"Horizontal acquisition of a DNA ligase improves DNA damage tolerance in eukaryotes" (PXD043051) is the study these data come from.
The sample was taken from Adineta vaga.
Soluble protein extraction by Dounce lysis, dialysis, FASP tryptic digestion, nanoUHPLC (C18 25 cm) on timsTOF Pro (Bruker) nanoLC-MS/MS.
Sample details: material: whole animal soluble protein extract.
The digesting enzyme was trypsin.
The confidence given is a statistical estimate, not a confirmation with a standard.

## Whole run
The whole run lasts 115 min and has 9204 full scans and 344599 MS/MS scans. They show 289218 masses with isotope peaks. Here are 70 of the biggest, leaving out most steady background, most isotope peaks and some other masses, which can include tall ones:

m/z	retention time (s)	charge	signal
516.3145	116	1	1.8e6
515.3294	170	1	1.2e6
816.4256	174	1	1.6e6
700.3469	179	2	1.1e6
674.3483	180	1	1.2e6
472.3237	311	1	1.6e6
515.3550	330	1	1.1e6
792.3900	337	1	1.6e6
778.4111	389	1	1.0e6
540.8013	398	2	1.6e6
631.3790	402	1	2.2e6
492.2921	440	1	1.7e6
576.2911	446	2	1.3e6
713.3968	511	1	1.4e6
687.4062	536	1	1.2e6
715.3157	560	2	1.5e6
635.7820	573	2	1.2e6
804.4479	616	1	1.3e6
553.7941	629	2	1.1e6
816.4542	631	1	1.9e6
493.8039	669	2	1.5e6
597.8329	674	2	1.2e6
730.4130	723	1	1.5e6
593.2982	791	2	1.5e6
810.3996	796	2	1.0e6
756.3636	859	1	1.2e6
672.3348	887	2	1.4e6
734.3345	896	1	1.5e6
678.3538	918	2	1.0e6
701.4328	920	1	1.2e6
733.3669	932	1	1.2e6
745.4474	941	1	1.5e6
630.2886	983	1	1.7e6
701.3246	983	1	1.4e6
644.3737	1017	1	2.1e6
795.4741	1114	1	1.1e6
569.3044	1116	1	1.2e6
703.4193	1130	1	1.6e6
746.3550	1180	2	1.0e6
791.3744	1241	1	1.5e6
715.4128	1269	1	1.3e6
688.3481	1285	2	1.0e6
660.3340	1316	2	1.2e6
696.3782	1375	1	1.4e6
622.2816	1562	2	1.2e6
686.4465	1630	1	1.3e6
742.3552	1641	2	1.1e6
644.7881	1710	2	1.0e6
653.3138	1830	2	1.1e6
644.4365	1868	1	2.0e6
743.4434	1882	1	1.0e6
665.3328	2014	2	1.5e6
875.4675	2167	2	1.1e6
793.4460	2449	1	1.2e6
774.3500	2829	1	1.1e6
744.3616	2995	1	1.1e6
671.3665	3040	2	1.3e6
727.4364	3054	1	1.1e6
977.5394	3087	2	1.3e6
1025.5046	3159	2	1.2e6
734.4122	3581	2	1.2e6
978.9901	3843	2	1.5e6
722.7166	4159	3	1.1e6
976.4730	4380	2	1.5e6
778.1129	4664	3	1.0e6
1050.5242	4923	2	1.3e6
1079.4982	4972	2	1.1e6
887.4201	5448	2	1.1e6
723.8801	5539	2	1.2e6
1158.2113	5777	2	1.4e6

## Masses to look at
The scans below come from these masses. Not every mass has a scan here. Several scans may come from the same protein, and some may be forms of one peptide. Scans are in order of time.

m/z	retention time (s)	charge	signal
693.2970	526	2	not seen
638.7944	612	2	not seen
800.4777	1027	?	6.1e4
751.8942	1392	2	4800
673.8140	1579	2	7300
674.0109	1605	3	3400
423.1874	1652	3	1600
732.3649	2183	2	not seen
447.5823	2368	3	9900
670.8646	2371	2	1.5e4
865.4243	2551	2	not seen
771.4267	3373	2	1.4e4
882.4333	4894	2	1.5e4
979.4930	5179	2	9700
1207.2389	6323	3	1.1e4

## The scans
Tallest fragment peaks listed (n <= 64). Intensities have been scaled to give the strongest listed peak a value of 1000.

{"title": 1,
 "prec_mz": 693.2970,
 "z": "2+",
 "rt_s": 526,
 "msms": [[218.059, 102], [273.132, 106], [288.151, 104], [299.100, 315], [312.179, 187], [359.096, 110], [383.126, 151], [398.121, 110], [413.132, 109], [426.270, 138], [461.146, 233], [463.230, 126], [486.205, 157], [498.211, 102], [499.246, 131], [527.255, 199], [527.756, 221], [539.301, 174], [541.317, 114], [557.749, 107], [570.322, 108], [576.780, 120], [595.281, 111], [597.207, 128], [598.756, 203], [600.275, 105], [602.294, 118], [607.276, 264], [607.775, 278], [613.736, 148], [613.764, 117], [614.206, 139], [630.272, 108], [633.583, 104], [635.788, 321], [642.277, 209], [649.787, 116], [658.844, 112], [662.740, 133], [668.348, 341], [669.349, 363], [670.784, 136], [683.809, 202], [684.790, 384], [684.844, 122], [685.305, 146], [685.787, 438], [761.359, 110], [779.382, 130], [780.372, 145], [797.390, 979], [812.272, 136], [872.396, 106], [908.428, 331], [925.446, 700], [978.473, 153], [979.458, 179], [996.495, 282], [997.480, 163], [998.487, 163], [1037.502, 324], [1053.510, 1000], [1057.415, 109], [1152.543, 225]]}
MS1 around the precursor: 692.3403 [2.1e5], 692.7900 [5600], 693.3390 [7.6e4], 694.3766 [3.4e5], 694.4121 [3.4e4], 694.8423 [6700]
Annotated peaks: int. GC(cam) (218.059) | y2 (312.179) | b5 (461.146) | y7^2 (463.230) | y9^2 (527.255) | y9^2 M+1 (527.756) | y4 (539.301) | y10-NH3^2 (598.756) | y10^2 (607.276) | y10^2 M+1 (607.775) | y11^2 (635.788) | y5 (668.348) | prec-NH3^2 (684.790) | y6-H2O (779.382) | y6-NH3 (780.372) | y6 (797.390) | y7-NH3 (908.428) | y7 (925.446) | y8-H2O (978.473) | y8-NH3 (979.458) | y8 (996.495) | y9 (1053.510)
Candidate: DGC(cam)GAQEENLHR, probability 99%
Source protein: Microbial-type PARG catalytic domain-containing protein (XAT740_LOCUS2813, A0A813SJ15, Adineta ricciae)

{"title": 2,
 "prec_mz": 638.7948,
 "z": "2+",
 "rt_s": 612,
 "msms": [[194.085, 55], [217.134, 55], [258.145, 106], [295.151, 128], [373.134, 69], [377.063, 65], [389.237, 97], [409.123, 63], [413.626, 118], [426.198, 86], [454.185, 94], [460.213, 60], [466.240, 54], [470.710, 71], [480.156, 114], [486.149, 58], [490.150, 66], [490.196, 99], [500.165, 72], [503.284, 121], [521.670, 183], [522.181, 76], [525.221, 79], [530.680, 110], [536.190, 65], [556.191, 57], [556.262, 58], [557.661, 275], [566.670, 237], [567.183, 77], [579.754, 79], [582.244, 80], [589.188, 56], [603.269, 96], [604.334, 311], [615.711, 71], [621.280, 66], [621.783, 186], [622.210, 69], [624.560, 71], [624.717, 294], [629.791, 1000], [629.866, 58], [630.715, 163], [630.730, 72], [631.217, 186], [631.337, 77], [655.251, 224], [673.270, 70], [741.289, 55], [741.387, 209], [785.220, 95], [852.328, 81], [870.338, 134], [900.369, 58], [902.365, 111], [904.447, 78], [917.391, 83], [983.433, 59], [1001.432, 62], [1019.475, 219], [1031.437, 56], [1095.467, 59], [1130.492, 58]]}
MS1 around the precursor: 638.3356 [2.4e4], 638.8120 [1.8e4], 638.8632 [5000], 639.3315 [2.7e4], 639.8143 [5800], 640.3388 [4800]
Annotated peaks: y2-H2O (258.145) | b3 (373.134) | y3 (389.237) | int. HTNI (466.240) | y4 (503.284) | b4 (536.190) | y5 (604.334) | prec-H2O^2 (629.791) | b5-H2O (655.251) | b5 (673.270) | y6 (741.387) | b7-H2O (870.338) | y7 (904.447) | b8-H2O (983.433) | b8 (1001.432) | y8 (1019.475) | b9 (1130.492)
Candidate: EQDYHTNIEK, probability 99%
Source protein: a variant or close relative of Uncharacterized protein (XAT740_LOCUS49164, A0A816BLI2, Adineta ricciae)

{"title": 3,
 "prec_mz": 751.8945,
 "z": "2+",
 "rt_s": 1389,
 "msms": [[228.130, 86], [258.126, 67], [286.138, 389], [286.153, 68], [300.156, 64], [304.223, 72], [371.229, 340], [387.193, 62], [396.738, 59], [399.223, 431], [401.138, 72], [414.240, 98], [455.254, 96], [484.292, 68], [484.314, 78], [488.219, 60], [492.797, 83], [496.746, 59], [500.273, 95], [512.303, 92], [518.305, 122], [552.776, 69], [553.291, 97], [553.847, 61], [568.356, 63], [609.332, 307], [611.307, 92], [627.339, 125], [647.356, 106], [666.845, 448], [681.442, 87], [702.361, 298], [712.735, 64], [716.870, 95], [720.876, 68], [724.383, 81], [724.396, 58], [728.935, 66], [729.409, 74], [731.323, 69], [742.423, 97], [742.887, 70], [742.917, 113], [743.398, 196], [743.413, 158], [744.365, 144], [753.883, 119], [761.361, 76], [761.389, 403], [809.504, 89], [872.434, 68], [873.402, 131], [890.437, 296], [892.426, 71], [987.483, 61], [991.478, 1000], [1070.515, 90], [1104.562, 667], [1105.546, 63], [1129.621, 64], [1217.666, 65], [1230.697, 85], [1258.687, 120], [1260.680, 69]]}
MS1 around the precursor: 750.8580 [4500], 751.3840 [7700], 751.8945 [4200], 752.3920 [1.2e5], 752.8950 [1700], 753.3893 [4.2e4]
Annotated peaks: b3 (286.138) | int. ADI (300.156) | a4 (371.229) | b4 (399.223) | y3-NH3 (414.240) | a5 (484.314) | b5 (512.303) | y4 (518.305) | y9^2 (552.776) | y10^2 (609.332) | y5 (647.356) | y11^2 (666.845) | y12^2 (702.361) | b7-H2O (724.383) | prec-H2O^2 (742.887) | y6-NH3 (744.365) | y6 (761.389) | y7-H2O (872.434) | y7-NH3 (873.402) | y7 (890.437) | y8 (991.478) | y9 (1104.562) | y10 (1217.666)
Candidate: VADIITENESNK(me)R, probability 70%; or VADIITENESNKR(me), probability 15%
Source protein: Uncharacterized protein (XAT740_LOCUS49164, A0A816BLI2, Adineta ricciae)

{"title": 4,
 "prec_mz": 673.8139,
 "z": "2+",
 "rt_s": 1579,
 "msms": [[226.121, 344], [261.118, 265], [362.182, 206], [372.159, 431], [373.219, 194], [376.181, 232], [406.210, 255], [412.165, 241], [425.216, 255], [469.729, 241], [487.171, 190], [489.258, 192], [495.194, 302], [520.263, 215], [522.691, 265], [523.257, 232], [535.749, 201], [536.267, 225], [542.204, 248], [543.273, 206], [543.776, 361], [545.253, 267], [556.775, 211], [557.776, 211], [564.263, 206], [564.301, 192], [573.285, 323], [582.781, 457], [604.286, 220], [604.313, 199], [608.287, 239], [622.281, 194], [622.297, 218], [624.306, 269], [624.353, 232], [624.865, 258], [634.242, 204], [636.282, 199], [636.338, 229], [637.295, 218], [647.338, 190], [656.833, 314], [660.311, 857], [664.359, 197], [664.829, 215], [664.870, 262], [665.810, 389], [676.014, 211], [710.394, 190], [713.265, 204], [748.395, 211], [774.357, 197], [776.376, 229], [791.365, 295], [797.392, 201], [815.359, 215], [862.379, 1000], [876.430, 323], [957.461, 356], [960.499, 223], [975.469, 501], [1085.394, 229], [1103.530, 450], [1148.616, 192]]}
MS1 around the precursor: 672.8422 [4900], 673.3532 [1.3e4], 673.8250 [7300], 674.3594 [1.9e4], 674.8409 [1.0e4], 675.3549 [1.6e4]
Annotated peaks: y3 (376.181) | y4 (523.257) | y9-H2O^2 (543.273) | y10-NH3^2 (608.287) | y5 (660.311) | y6 (791.365) | y7 (862.379) | y8-H2O (957.461) | y8 (975.469) | y9 (1103.530)
Candidate: NEQIAMHFNDK, probability 99%
Source protein: Tudor domain-containing protein (EDS130_LOCUS8753, A0A813Y2H5, Adineta ricciae)

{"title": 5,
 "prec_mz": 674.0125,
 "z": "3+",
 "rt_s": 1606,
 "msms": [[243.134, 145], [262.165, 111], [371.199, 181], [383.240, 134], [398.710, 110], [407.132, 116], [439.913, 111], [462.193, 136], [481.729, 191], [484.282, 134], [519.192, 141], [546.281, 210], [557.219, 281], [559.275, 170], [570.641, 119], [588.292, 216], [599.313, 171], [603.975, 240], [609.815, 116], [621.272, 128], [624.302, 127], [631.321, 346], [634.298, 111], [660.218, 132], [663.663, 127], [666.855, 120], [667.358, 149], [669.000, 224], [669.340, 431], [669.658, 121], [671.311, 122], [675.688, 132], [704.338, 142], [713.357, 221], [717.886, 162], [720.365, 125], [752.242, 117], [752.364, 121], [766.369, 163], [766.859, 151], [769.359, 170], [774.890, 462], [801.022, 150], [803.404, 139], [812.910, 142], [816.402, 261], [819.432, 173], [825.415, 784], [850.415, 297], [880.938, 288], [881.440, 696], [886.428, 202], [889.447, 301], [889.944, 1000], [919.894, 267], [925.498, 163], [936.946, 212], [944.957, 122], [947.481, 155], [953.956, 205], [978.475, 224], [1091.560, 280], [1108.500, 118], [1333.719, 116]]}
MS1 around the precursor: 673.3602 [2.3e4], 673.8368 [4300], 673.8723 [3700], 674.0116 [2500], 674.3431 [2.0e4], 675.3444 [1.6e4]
Annotated peaks: b2 (243.134) | y3 (383.240) | y9^2 (546.281) | y5 (599.313) | y11^2 (666.855) | y11^2 M+1 (667.358) | y6 (713.357) | y13^2 (774.890) | y14-H2O^2 (816.402) | y14^2 (825.415) | y7 (850.415) | y15-NH3^2 (880.938) | y15^2 (889.447) | y16-H2O^2 (944.957) | y8 (978.475) | y9 (1091.560)
Candidate: LEQTDTQLLQHNESHVK, probability 99%
Source protein: Uncharacterized protein (XAT740_LOCUS49164, A0A816BLI2, Adineta ricciae)

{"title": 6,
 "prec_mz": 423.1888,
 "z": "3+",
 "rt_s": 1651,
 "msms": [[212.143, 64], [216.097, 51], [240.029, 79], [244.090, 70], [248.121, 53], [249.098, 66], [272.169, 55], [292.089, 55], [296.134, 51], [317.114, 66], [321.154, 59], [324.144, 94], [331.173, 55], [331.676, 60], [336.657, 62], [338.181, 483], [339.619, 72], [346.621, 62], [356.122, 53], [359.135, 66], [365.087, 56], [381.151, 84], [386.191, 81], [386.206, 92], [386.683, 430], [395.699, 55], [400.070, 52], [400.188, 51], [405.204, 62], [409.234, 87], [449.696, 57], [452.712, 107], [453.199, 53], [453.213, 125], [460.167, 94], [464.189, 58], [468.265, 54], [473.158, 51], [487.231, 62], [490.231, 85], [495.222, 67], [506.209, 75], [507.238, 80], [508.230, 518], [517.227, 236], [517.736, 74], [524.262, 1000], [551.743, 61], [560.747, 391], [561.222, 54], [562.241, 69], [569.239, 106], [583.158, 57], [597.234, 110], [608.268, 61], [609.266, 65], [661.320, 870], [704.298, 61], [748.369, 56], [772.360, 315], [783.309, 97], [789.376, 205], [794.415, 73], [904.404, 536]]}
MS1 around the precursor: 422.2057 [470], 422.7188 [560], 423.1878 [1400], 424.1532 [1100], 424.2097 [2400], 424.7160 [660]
Annotated peaks: int. DQ-CO (216.097) | int. DQ (244.090) | y2-NH3 (321.154) | int. HW (324.144) | y2 (338.181) | int. DQH (381.151) | y5-NH3^2 (386.683) | y6^2 (452.712) | int. SEDQ (460.167) | y3-NH3 (507.238) | y7-H2O^2 (508.230) | y7^2 (517.227) | y3 (524.262) | y8-H2O^2 (551.743) | y8^2 (560.747) | y4 (661.320) | y5-NH3 (772.360) | y5 (789.376) | y6 (904.404)
Candidate: FSEDQHWYR, probability 99%
Source protein: Tudor domain-containing protein (EDS130_LOCUS8753, A0A813Y2H5, Adineta ricciae)

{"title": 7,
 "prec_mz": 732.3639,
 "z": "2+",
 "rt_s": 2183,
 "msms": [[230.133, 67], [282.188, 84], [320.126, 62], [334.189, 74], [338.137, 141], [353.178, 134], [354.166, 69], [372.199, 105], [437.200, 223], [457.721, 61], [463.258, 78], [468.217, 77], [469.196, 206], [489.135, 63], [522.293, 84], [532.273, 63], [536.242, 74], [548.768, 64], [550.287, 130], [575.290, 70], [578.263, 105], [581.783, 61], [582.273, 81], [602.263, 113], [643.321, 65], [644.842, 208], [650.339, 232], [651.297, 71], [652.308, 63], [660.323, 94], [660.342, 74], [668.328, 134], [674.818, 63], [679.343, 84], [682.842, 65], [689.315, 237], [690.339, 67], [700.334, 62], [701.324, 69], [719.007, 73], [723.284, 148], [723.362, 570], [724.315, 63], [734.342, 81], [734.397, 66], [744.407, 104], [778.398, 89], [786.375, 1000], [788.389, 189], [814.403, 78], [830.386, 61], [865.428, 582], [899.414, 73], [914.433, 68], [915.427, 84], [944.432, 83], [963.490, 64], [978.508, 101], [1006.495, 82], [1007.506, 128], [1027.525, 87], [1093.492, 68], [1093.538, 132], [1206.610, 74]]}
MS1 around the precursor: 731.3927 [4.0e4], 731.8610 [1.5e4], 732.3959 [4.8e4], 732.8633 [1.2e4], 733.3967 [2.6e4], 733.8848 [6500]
Annotated peaks: b3-H2O (353.178) | b3-NH3 (354.166) | b4-H2O (468.217) | b4-NH3 (469.196) | b5-NH3 (582.273) | y6 (650.339) | y12^2 (668.328) | prec-H2O^2 (723.362) | y7 (778.398) | b7 (814.403) | y8 (865.428) | b8 (915.427) | y9 (978.508) | y10 (1093.538) | y11 (1206.610)
Candidate: QEIDLSQTSDTVK, probability 99%
Source protein: Uncharacterized protein (XAT740_LOCUS49164, A0A816BLI2, Adineta ricciae)

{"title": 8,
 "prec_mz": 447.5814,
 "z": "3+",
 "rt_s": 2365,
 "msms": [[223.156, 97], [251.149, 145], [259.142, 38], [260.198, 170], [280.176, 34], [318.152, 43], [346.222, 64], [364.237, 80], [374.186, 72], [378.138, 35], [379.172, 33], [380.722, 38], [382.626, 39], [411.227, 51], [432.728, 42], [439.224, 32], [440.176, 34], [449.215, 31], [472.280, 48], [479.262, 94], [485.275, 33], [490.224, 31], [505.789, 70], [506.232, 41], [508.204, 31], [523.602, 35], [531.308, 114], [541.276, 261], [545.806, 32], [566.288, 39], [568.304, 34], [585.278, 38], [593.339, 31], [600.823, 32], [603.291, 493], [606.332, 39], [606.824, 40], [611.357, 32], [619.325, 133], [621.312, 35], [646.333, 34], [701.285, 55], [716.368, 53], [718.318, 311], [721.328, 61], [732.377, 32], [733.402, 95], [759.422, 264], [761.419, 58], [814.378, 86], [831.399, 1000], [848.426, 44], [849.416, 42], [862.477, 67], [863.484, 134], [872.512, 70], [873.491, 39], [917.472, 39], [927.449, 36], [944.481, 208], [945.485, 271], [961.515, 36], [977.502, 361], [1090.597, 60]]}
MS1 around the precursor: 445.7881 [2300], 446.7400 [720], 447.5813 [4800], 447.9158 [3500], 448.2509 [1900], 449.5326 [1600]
Annotated peaks: a2 (223.156) | b2 (251.149) | y2 (260.198) | b3-H2O (346.222) | b3 (364.237) | y4 (472.280) | b4 (479.262) | b9^2 (541.276) | y9^2 (545.806) | b5 (566.288) | y10-H2O^2 (593.339) | y5-NH3 (611.357) | y7 (862.477) | y8 (977.502) | y9 (1090.597)
Candidate: HIIDSFRPDIK, probability 99%
Source protein: MATH domain-containing protein (IZO911_LOCUS11285, A0A813YE17, Adineta steineri)

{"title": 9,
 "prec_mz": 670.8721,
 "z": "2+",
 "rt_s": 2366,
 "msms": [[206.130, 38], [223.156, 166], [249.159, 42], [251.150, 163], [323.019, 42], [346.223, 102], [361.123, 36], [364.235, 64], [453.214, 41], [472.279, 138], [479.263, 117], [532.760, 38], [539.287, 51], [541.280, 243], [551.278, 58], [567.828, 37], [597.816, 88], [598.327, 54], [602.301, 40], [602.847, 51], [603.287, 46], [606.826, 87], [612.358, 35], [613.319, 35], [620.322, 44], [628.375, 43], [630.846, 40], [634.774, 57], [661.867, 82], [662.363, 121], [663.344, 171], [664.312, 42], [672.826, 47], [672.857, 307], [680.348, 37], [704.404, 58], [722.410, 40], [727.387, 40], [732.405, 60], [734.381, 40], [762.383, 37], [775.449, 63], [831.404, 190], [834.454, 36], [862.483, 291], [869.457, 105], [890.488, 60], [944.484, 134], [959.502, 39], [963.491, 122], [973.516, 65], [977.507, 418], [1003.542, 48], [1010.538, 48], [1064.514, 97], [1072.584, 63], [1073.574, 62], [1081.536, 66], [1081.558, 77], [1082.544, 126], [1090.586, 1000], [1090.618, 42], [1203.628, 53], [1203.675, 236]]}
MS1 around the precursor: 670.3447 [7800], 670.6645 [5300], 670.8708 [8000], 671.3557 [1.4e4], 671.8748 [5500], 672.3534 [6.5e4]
The same neutral mass as scan 8, at another charge and at about the same time. Shared peaks include that scan's b2, b3, b4, b9^2, y4, y7, y8 and y9.
Annotated peaks: a2 (223.156) | b2 (251.150) | b3-H2O (346.223) | b3 (364.235) | y4 (472.279) | b4 (479.263) | b9-NH3^2 (532.760) | b9^2 (541.280) | b10^2 (597.816) | y5 (628.375) | prec-H2O^2 (661.867) | prec-NH3^2 (662.363) | y6 (775.449) | y7 (862.483) | b7 (869.457) | y8-H2O (959.502) | y8 (977.507) | b9-NH3 (1064.514) | y9-H2O (1072.584) | y9-NH3 (1073.574) | b9 (1081.536) | y9 (1090.586) | y10 (1203.675)
Candidate: HIIDSFRPDIK, probability 99%
Source protein: MATH domain-containing protein (IZO911_LOCUS11285, A0A813YE17, Adineta steineri)

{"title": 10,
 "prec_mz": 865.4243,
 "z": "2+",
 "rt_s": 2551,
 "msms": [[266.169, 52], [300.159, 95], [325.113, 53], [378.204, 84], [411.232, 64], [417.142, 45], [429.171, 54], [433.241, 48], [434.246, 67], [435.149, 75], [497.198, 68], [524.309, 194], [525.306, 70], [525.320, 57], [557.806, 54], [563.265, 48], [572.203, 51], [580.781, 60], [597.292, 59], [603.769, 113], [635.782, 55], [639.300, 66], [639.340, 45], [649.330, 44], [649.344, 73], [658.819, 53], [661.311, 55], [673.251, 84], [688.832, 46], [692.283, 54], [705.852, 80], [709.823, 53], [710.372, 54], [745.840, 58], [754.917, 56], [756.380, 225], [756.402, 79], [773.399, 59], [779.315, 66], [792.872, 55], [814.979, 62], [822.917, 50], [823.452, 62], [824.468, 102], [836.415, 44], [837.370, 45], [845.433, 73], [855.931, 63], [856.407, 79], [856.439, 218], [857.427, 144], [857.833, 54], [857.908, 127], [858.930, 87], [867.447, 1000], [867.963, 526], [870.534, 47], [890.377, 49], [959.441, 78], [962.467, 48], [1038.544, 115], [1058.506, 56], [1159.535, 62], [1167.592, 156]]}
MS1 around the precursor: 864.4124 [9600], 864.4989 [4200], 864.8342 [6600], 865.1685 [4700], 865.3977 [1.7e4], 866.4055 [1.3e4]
Annotated peaks: int. LYT (378.204) | b4-H2O (417.142) | b4 (435.149) | y4 (524.309) | b11^2 (603.769) | y5 (639.340) | b6 (692.283) | y12^2 (705.852) | y6 (710.372) | y13^2 (756.380) | b7 (779.315) | y7 (823.452) | prec-H2O^2 (856.407) | y9 (1038.544) | y10 (1167.592)
Candidate: SMTDKESQIADLYTK, probability 99%
Source protein: Uncharacterized protein (XAT740_LOCUS49164, A0A816BLI2, Adineta ricciae)

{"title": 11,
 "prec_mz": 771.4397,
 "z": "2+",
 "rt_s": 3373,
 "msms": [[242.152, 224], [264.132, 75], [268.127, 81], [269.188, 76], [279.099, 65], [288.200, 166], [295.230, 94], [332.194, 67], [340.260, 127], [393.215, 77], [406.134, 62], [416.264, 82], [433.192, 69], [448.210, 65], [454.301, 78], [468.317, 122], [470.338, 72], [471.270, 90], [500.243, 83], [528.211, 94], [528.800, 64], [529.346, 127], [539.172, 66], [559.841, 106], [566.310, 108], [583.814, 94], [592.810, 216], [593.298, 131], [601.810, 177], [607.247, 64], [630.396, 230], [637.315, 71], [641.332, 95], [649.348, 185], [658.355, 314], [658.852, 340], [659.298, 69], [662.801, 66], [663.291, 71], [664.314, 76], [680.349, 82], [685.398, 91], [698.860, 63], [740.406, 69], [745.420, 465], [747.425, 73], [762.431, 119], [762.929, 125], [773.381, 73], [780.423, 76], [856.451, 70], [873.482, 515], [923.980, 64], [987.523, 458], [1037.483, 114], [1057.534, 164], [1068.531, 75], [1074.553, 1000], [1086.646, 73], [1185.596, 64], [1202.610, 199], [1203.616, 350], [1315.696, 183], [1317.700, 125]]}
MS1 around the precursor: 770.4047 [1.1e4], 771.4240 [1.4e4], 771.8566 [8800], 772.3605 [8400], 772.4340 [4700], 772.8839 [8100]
Annotated peaks: int. LQ (242.152) | y2 (288.200) | b3 (340.260) | y3 (416.264) | b4 (468.317) | y4 (529.346) | y10-H2O^2 (592.810) | y10-NH3^2 (593.298) | y10^2 (601.810) | y5 (630.396) | y11-H2O^2 (649.348) | y11^2 (658.355) | y11^2 M+1 (658.852) | y6 (745.420) | prec-H2O^2 (762.431) | prec-NH3^2 (762.929) | b7-NH3 (780.423) | y7-NH3 (856.451) | y7 (873.482) | y8 (987.523) | y9-NH3 (1057.534) | y9 (1074.553) | y10-NH3 (1185.596) | y10 (1202.610) | y11 (1315.696)
Candidate: LLLQSNQDTLQLR, probability 99%
Source protein: Uncharacterized protein (XAT740_LOCUS49164, A0A816BLI2, Adineta ricciae)

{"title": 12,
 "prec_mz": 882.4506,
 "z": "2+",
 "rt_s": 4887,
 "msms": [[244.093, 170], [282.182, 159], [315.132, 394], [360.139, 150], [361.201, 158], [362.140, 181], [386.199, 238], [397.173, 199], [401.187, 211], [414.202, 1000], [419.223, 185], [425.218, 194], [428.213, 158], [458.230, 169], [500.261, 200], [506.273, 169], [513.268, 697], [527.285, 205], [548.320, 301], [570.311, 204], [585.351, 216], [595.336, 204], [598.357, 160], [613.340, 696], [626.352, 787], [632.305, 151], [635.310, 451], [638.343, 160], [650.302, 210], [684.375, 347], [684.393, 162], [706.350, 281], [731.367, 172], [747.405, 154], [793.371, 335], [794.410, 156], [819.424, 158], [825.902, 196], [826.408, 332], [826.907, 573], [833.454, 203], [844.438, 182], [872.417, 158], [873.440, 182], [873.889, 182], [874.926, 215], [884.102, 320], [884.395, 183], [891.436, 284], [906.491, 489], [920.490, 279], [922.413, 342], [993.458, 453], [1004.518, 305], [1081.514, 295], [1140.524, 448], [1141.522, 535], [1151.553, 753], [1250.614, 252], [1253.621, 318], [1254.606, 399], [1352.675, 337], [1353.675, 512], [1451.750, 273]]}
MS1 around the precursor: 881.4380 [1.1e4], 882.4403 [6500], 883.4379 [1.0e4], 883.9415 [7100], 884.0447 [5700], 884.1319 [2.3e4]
Annotated peaks: b3 (282.182) | int. PAMT (401.187) | y4 (506.273) | b6-H2O (595.336) | b6 (613.340) | y5 (635.310) | b7 (684.375) | y6 (706.350) | y15^2 (825.902) | b8-H2O (826.408) | prec-H2O^2 (873.440) | y8 (920.490) | y10 (1151.553) | y11 (1250.614)
Candidate: LPAMTVAC(cam)TLAESFPR, probability 99%
Source protein: Tudor domain-containing protein (EDS130_LOCUS8753, A0A813Y2H5, Adineta ricciae)
Apparently also in the isolation window: NEAVVLFAENNFWGR/2 at m/z 883.44, with b2 (244.093) | b3 (315.132) | b5 (513.268) | b6 (626.352) | y6 (793.371) | y7 (922.413) | y8 (993.458) | y9 (1140.524) | y11 (1352.675) | y12 (1451.750)

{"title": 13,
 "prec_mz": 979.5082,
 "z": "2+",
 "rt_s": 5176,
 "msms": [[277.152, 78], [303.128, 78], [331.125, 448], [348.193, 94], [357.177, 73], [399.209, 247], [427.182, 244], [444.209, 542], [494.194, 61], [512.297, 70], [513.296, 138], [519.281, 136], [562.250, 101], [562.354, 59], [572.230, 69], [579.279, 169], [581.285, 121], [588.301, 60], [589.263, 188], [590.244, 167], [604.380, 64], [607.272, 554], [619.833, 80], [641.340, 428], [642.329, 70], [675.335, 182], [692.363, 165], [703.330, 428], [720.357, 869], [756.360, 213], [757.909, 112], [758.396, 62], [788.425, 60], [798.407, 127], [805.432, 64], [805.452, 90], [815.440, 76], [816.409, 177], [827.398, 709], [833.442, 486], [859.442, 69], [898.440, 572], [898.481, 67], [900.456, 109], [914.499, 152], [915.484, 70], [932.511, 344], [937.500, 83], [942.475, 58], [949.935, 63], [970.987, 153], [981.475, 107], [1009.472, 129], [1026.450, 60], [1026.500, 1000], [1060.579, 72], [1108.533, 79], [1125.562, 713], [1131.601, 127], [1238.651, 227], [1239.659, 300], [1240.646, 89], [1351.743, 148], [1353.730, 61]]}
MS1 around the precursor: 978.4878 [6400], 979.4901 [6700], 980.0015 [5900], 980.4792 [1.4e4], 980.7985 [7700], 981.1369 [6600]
Annotated peaks: a3 (303.128) | b3 (331.125) | int. NEL (357.177) | y3 (399.209) | b4-NH3 (427.182) | b4 (444.209) | y4 (512.297) | int. ELYL (519.281) | a5 (579.279) | b5-H2O (589.263) | b5-NH3 (590.244) | b5 (607.272) | y11^2 (619.833) | y5 (641.340) | a6 (692.363) | b6-NH3 (703.330) | b6 (720.357) | y6 (756.360) | y13^2 (757.909) | y14-H2O^2 (805.432) | a7 (805.452) | b7-H2O (815.440) | b7-NH3 (816.409) | y7 (827.398) | b7 (833.442) | y8 (898.440) | b8-H2O (914.499) | b8-NH3 (915.484) | b8 (932.511) | prec-NH3^2 (970.987) | y9-NH3 (1009.472) | y9 (1026.500) | b9 (1060.579) | y10-NH3 (1108.533) | y10 (1125.562) | b10 (1131.601) | y11 (1238.651) | y11 M+1 (1239.659) | y12 (1351.743)
Candidate: SNELYLLVQAADEISHR, probability 99%
Source protein: Uncharacterized protein (XAT740_LOCUS49164, A0A816BLI2, Adineta ricciae)

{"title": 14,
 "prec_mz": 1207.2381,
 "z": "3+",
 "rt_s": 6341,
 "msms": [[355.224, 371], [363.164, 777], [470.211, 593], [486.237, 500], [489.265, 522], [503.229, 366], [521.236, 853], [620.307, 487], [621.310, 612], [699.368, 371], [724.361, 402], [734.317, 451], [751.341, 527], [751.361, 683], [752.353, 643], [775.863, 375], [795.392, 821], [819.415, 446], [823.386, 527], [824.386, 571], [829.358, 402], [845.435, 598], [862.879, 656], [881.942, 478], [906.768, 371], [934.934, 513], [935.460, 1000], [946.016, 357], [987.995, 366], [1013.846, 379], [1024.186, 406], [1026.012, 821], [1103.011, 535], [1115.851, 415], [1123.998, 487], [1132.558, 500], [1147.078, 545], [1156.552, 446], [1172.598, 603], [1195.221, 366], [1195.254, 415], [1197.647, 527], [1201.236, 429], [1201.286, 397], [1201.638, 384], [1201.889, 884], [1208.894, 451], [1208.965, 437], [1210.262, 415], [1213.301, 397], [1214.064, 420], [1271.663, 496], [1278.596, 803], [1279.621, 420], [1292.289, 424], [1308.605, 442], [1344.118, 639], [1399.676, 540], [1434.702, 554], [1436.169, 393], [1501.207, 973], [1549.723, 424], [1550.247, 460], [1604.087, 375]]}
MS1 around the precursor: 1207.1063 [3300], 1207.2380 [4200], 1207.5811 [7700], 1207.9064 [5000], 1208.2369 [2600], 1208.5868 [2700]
Annotated peaks: -
Candidate: no reliable match
Seems to contain ions of: FQSSAVMALQESC(cam)ESYLVGLFEDTNLC(cam)AIHAK/3 at m/z 1206.90, with b3 (363.164) | b5 (521.236) | b6 (620.307) | b7 (751.341) | b9 (935.460)

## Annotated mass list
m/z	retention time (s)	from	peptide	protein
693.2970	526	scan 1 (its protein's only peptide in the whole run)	DGC(cam)GAQEENLHR	Microbial-type PARG catalytic domain-containing protein (A0A813SJ15) (rests on one peptide)
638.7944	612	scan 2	EQDYHTNIEK	a variant or close relative of Uncharacterized protein (A0A816BLI2)
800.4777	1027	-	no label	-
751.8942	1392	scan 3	VADIITENESNK(me)R (site uncertain)	Uncharacterized protein (A0A816BLI2)
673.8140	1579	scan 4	NEQIAMHFNDK	Tudor domain-containing protein (A0A813Y2H5)
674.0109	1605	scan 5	LEQTDTQLLQHNESHVK	Uncharacterized protein (A0A816BLI2)
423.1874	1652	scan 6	FSEDQHWYR	Tudor domain-containing protein (A0A813Y2H5)
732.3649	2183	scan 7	QEIDLSQTSDTVK	Uncharacterized protein (A0A816BLI2)
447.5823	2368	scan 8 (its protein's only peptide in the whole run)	HIIDSFRPDIK	MATH domain-containing protein (A0A813YE17) (rests on one peptide)
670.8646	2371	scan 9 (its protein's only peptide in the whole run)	HIIDSFRPDIK	MATH domain-containing protein (A0A813YE17) (rests on one peptide)
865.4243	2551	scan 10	SMTDKESQIADLYTK	Uncharacterized protein (A0A816BLI2)
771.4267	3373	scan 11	LLLQSNQDTLQLR	Uncharacterized protein (A0A816BLI2)
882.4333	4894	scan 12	LPAMTVAC(cam)TLAESFPR	Tudor domain-containing protein (A0A813Y2H5)
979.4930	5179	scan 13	SNELYLLVQAADEISHR	Uncharacterized protein (A0A816BLI2)
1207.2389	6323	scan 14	no label	-

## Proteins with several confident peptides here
- Scans 2, 3, 5, 7, 10, 11 and 13: 7 peptides of Uncharacterized protein (XAT740_LOCUS49164, A0A816BLI2, Adineta ricciae) or of its close relatives.
- Scans 4, 6 and 12: 3 peptides of Tudor domain-containing protein (EDS130_LOCUS8753, A0A813Y2H5, Adineta ricciae). These scans cover residues 320-328, 368-383 and 446-456 of its 480 residues.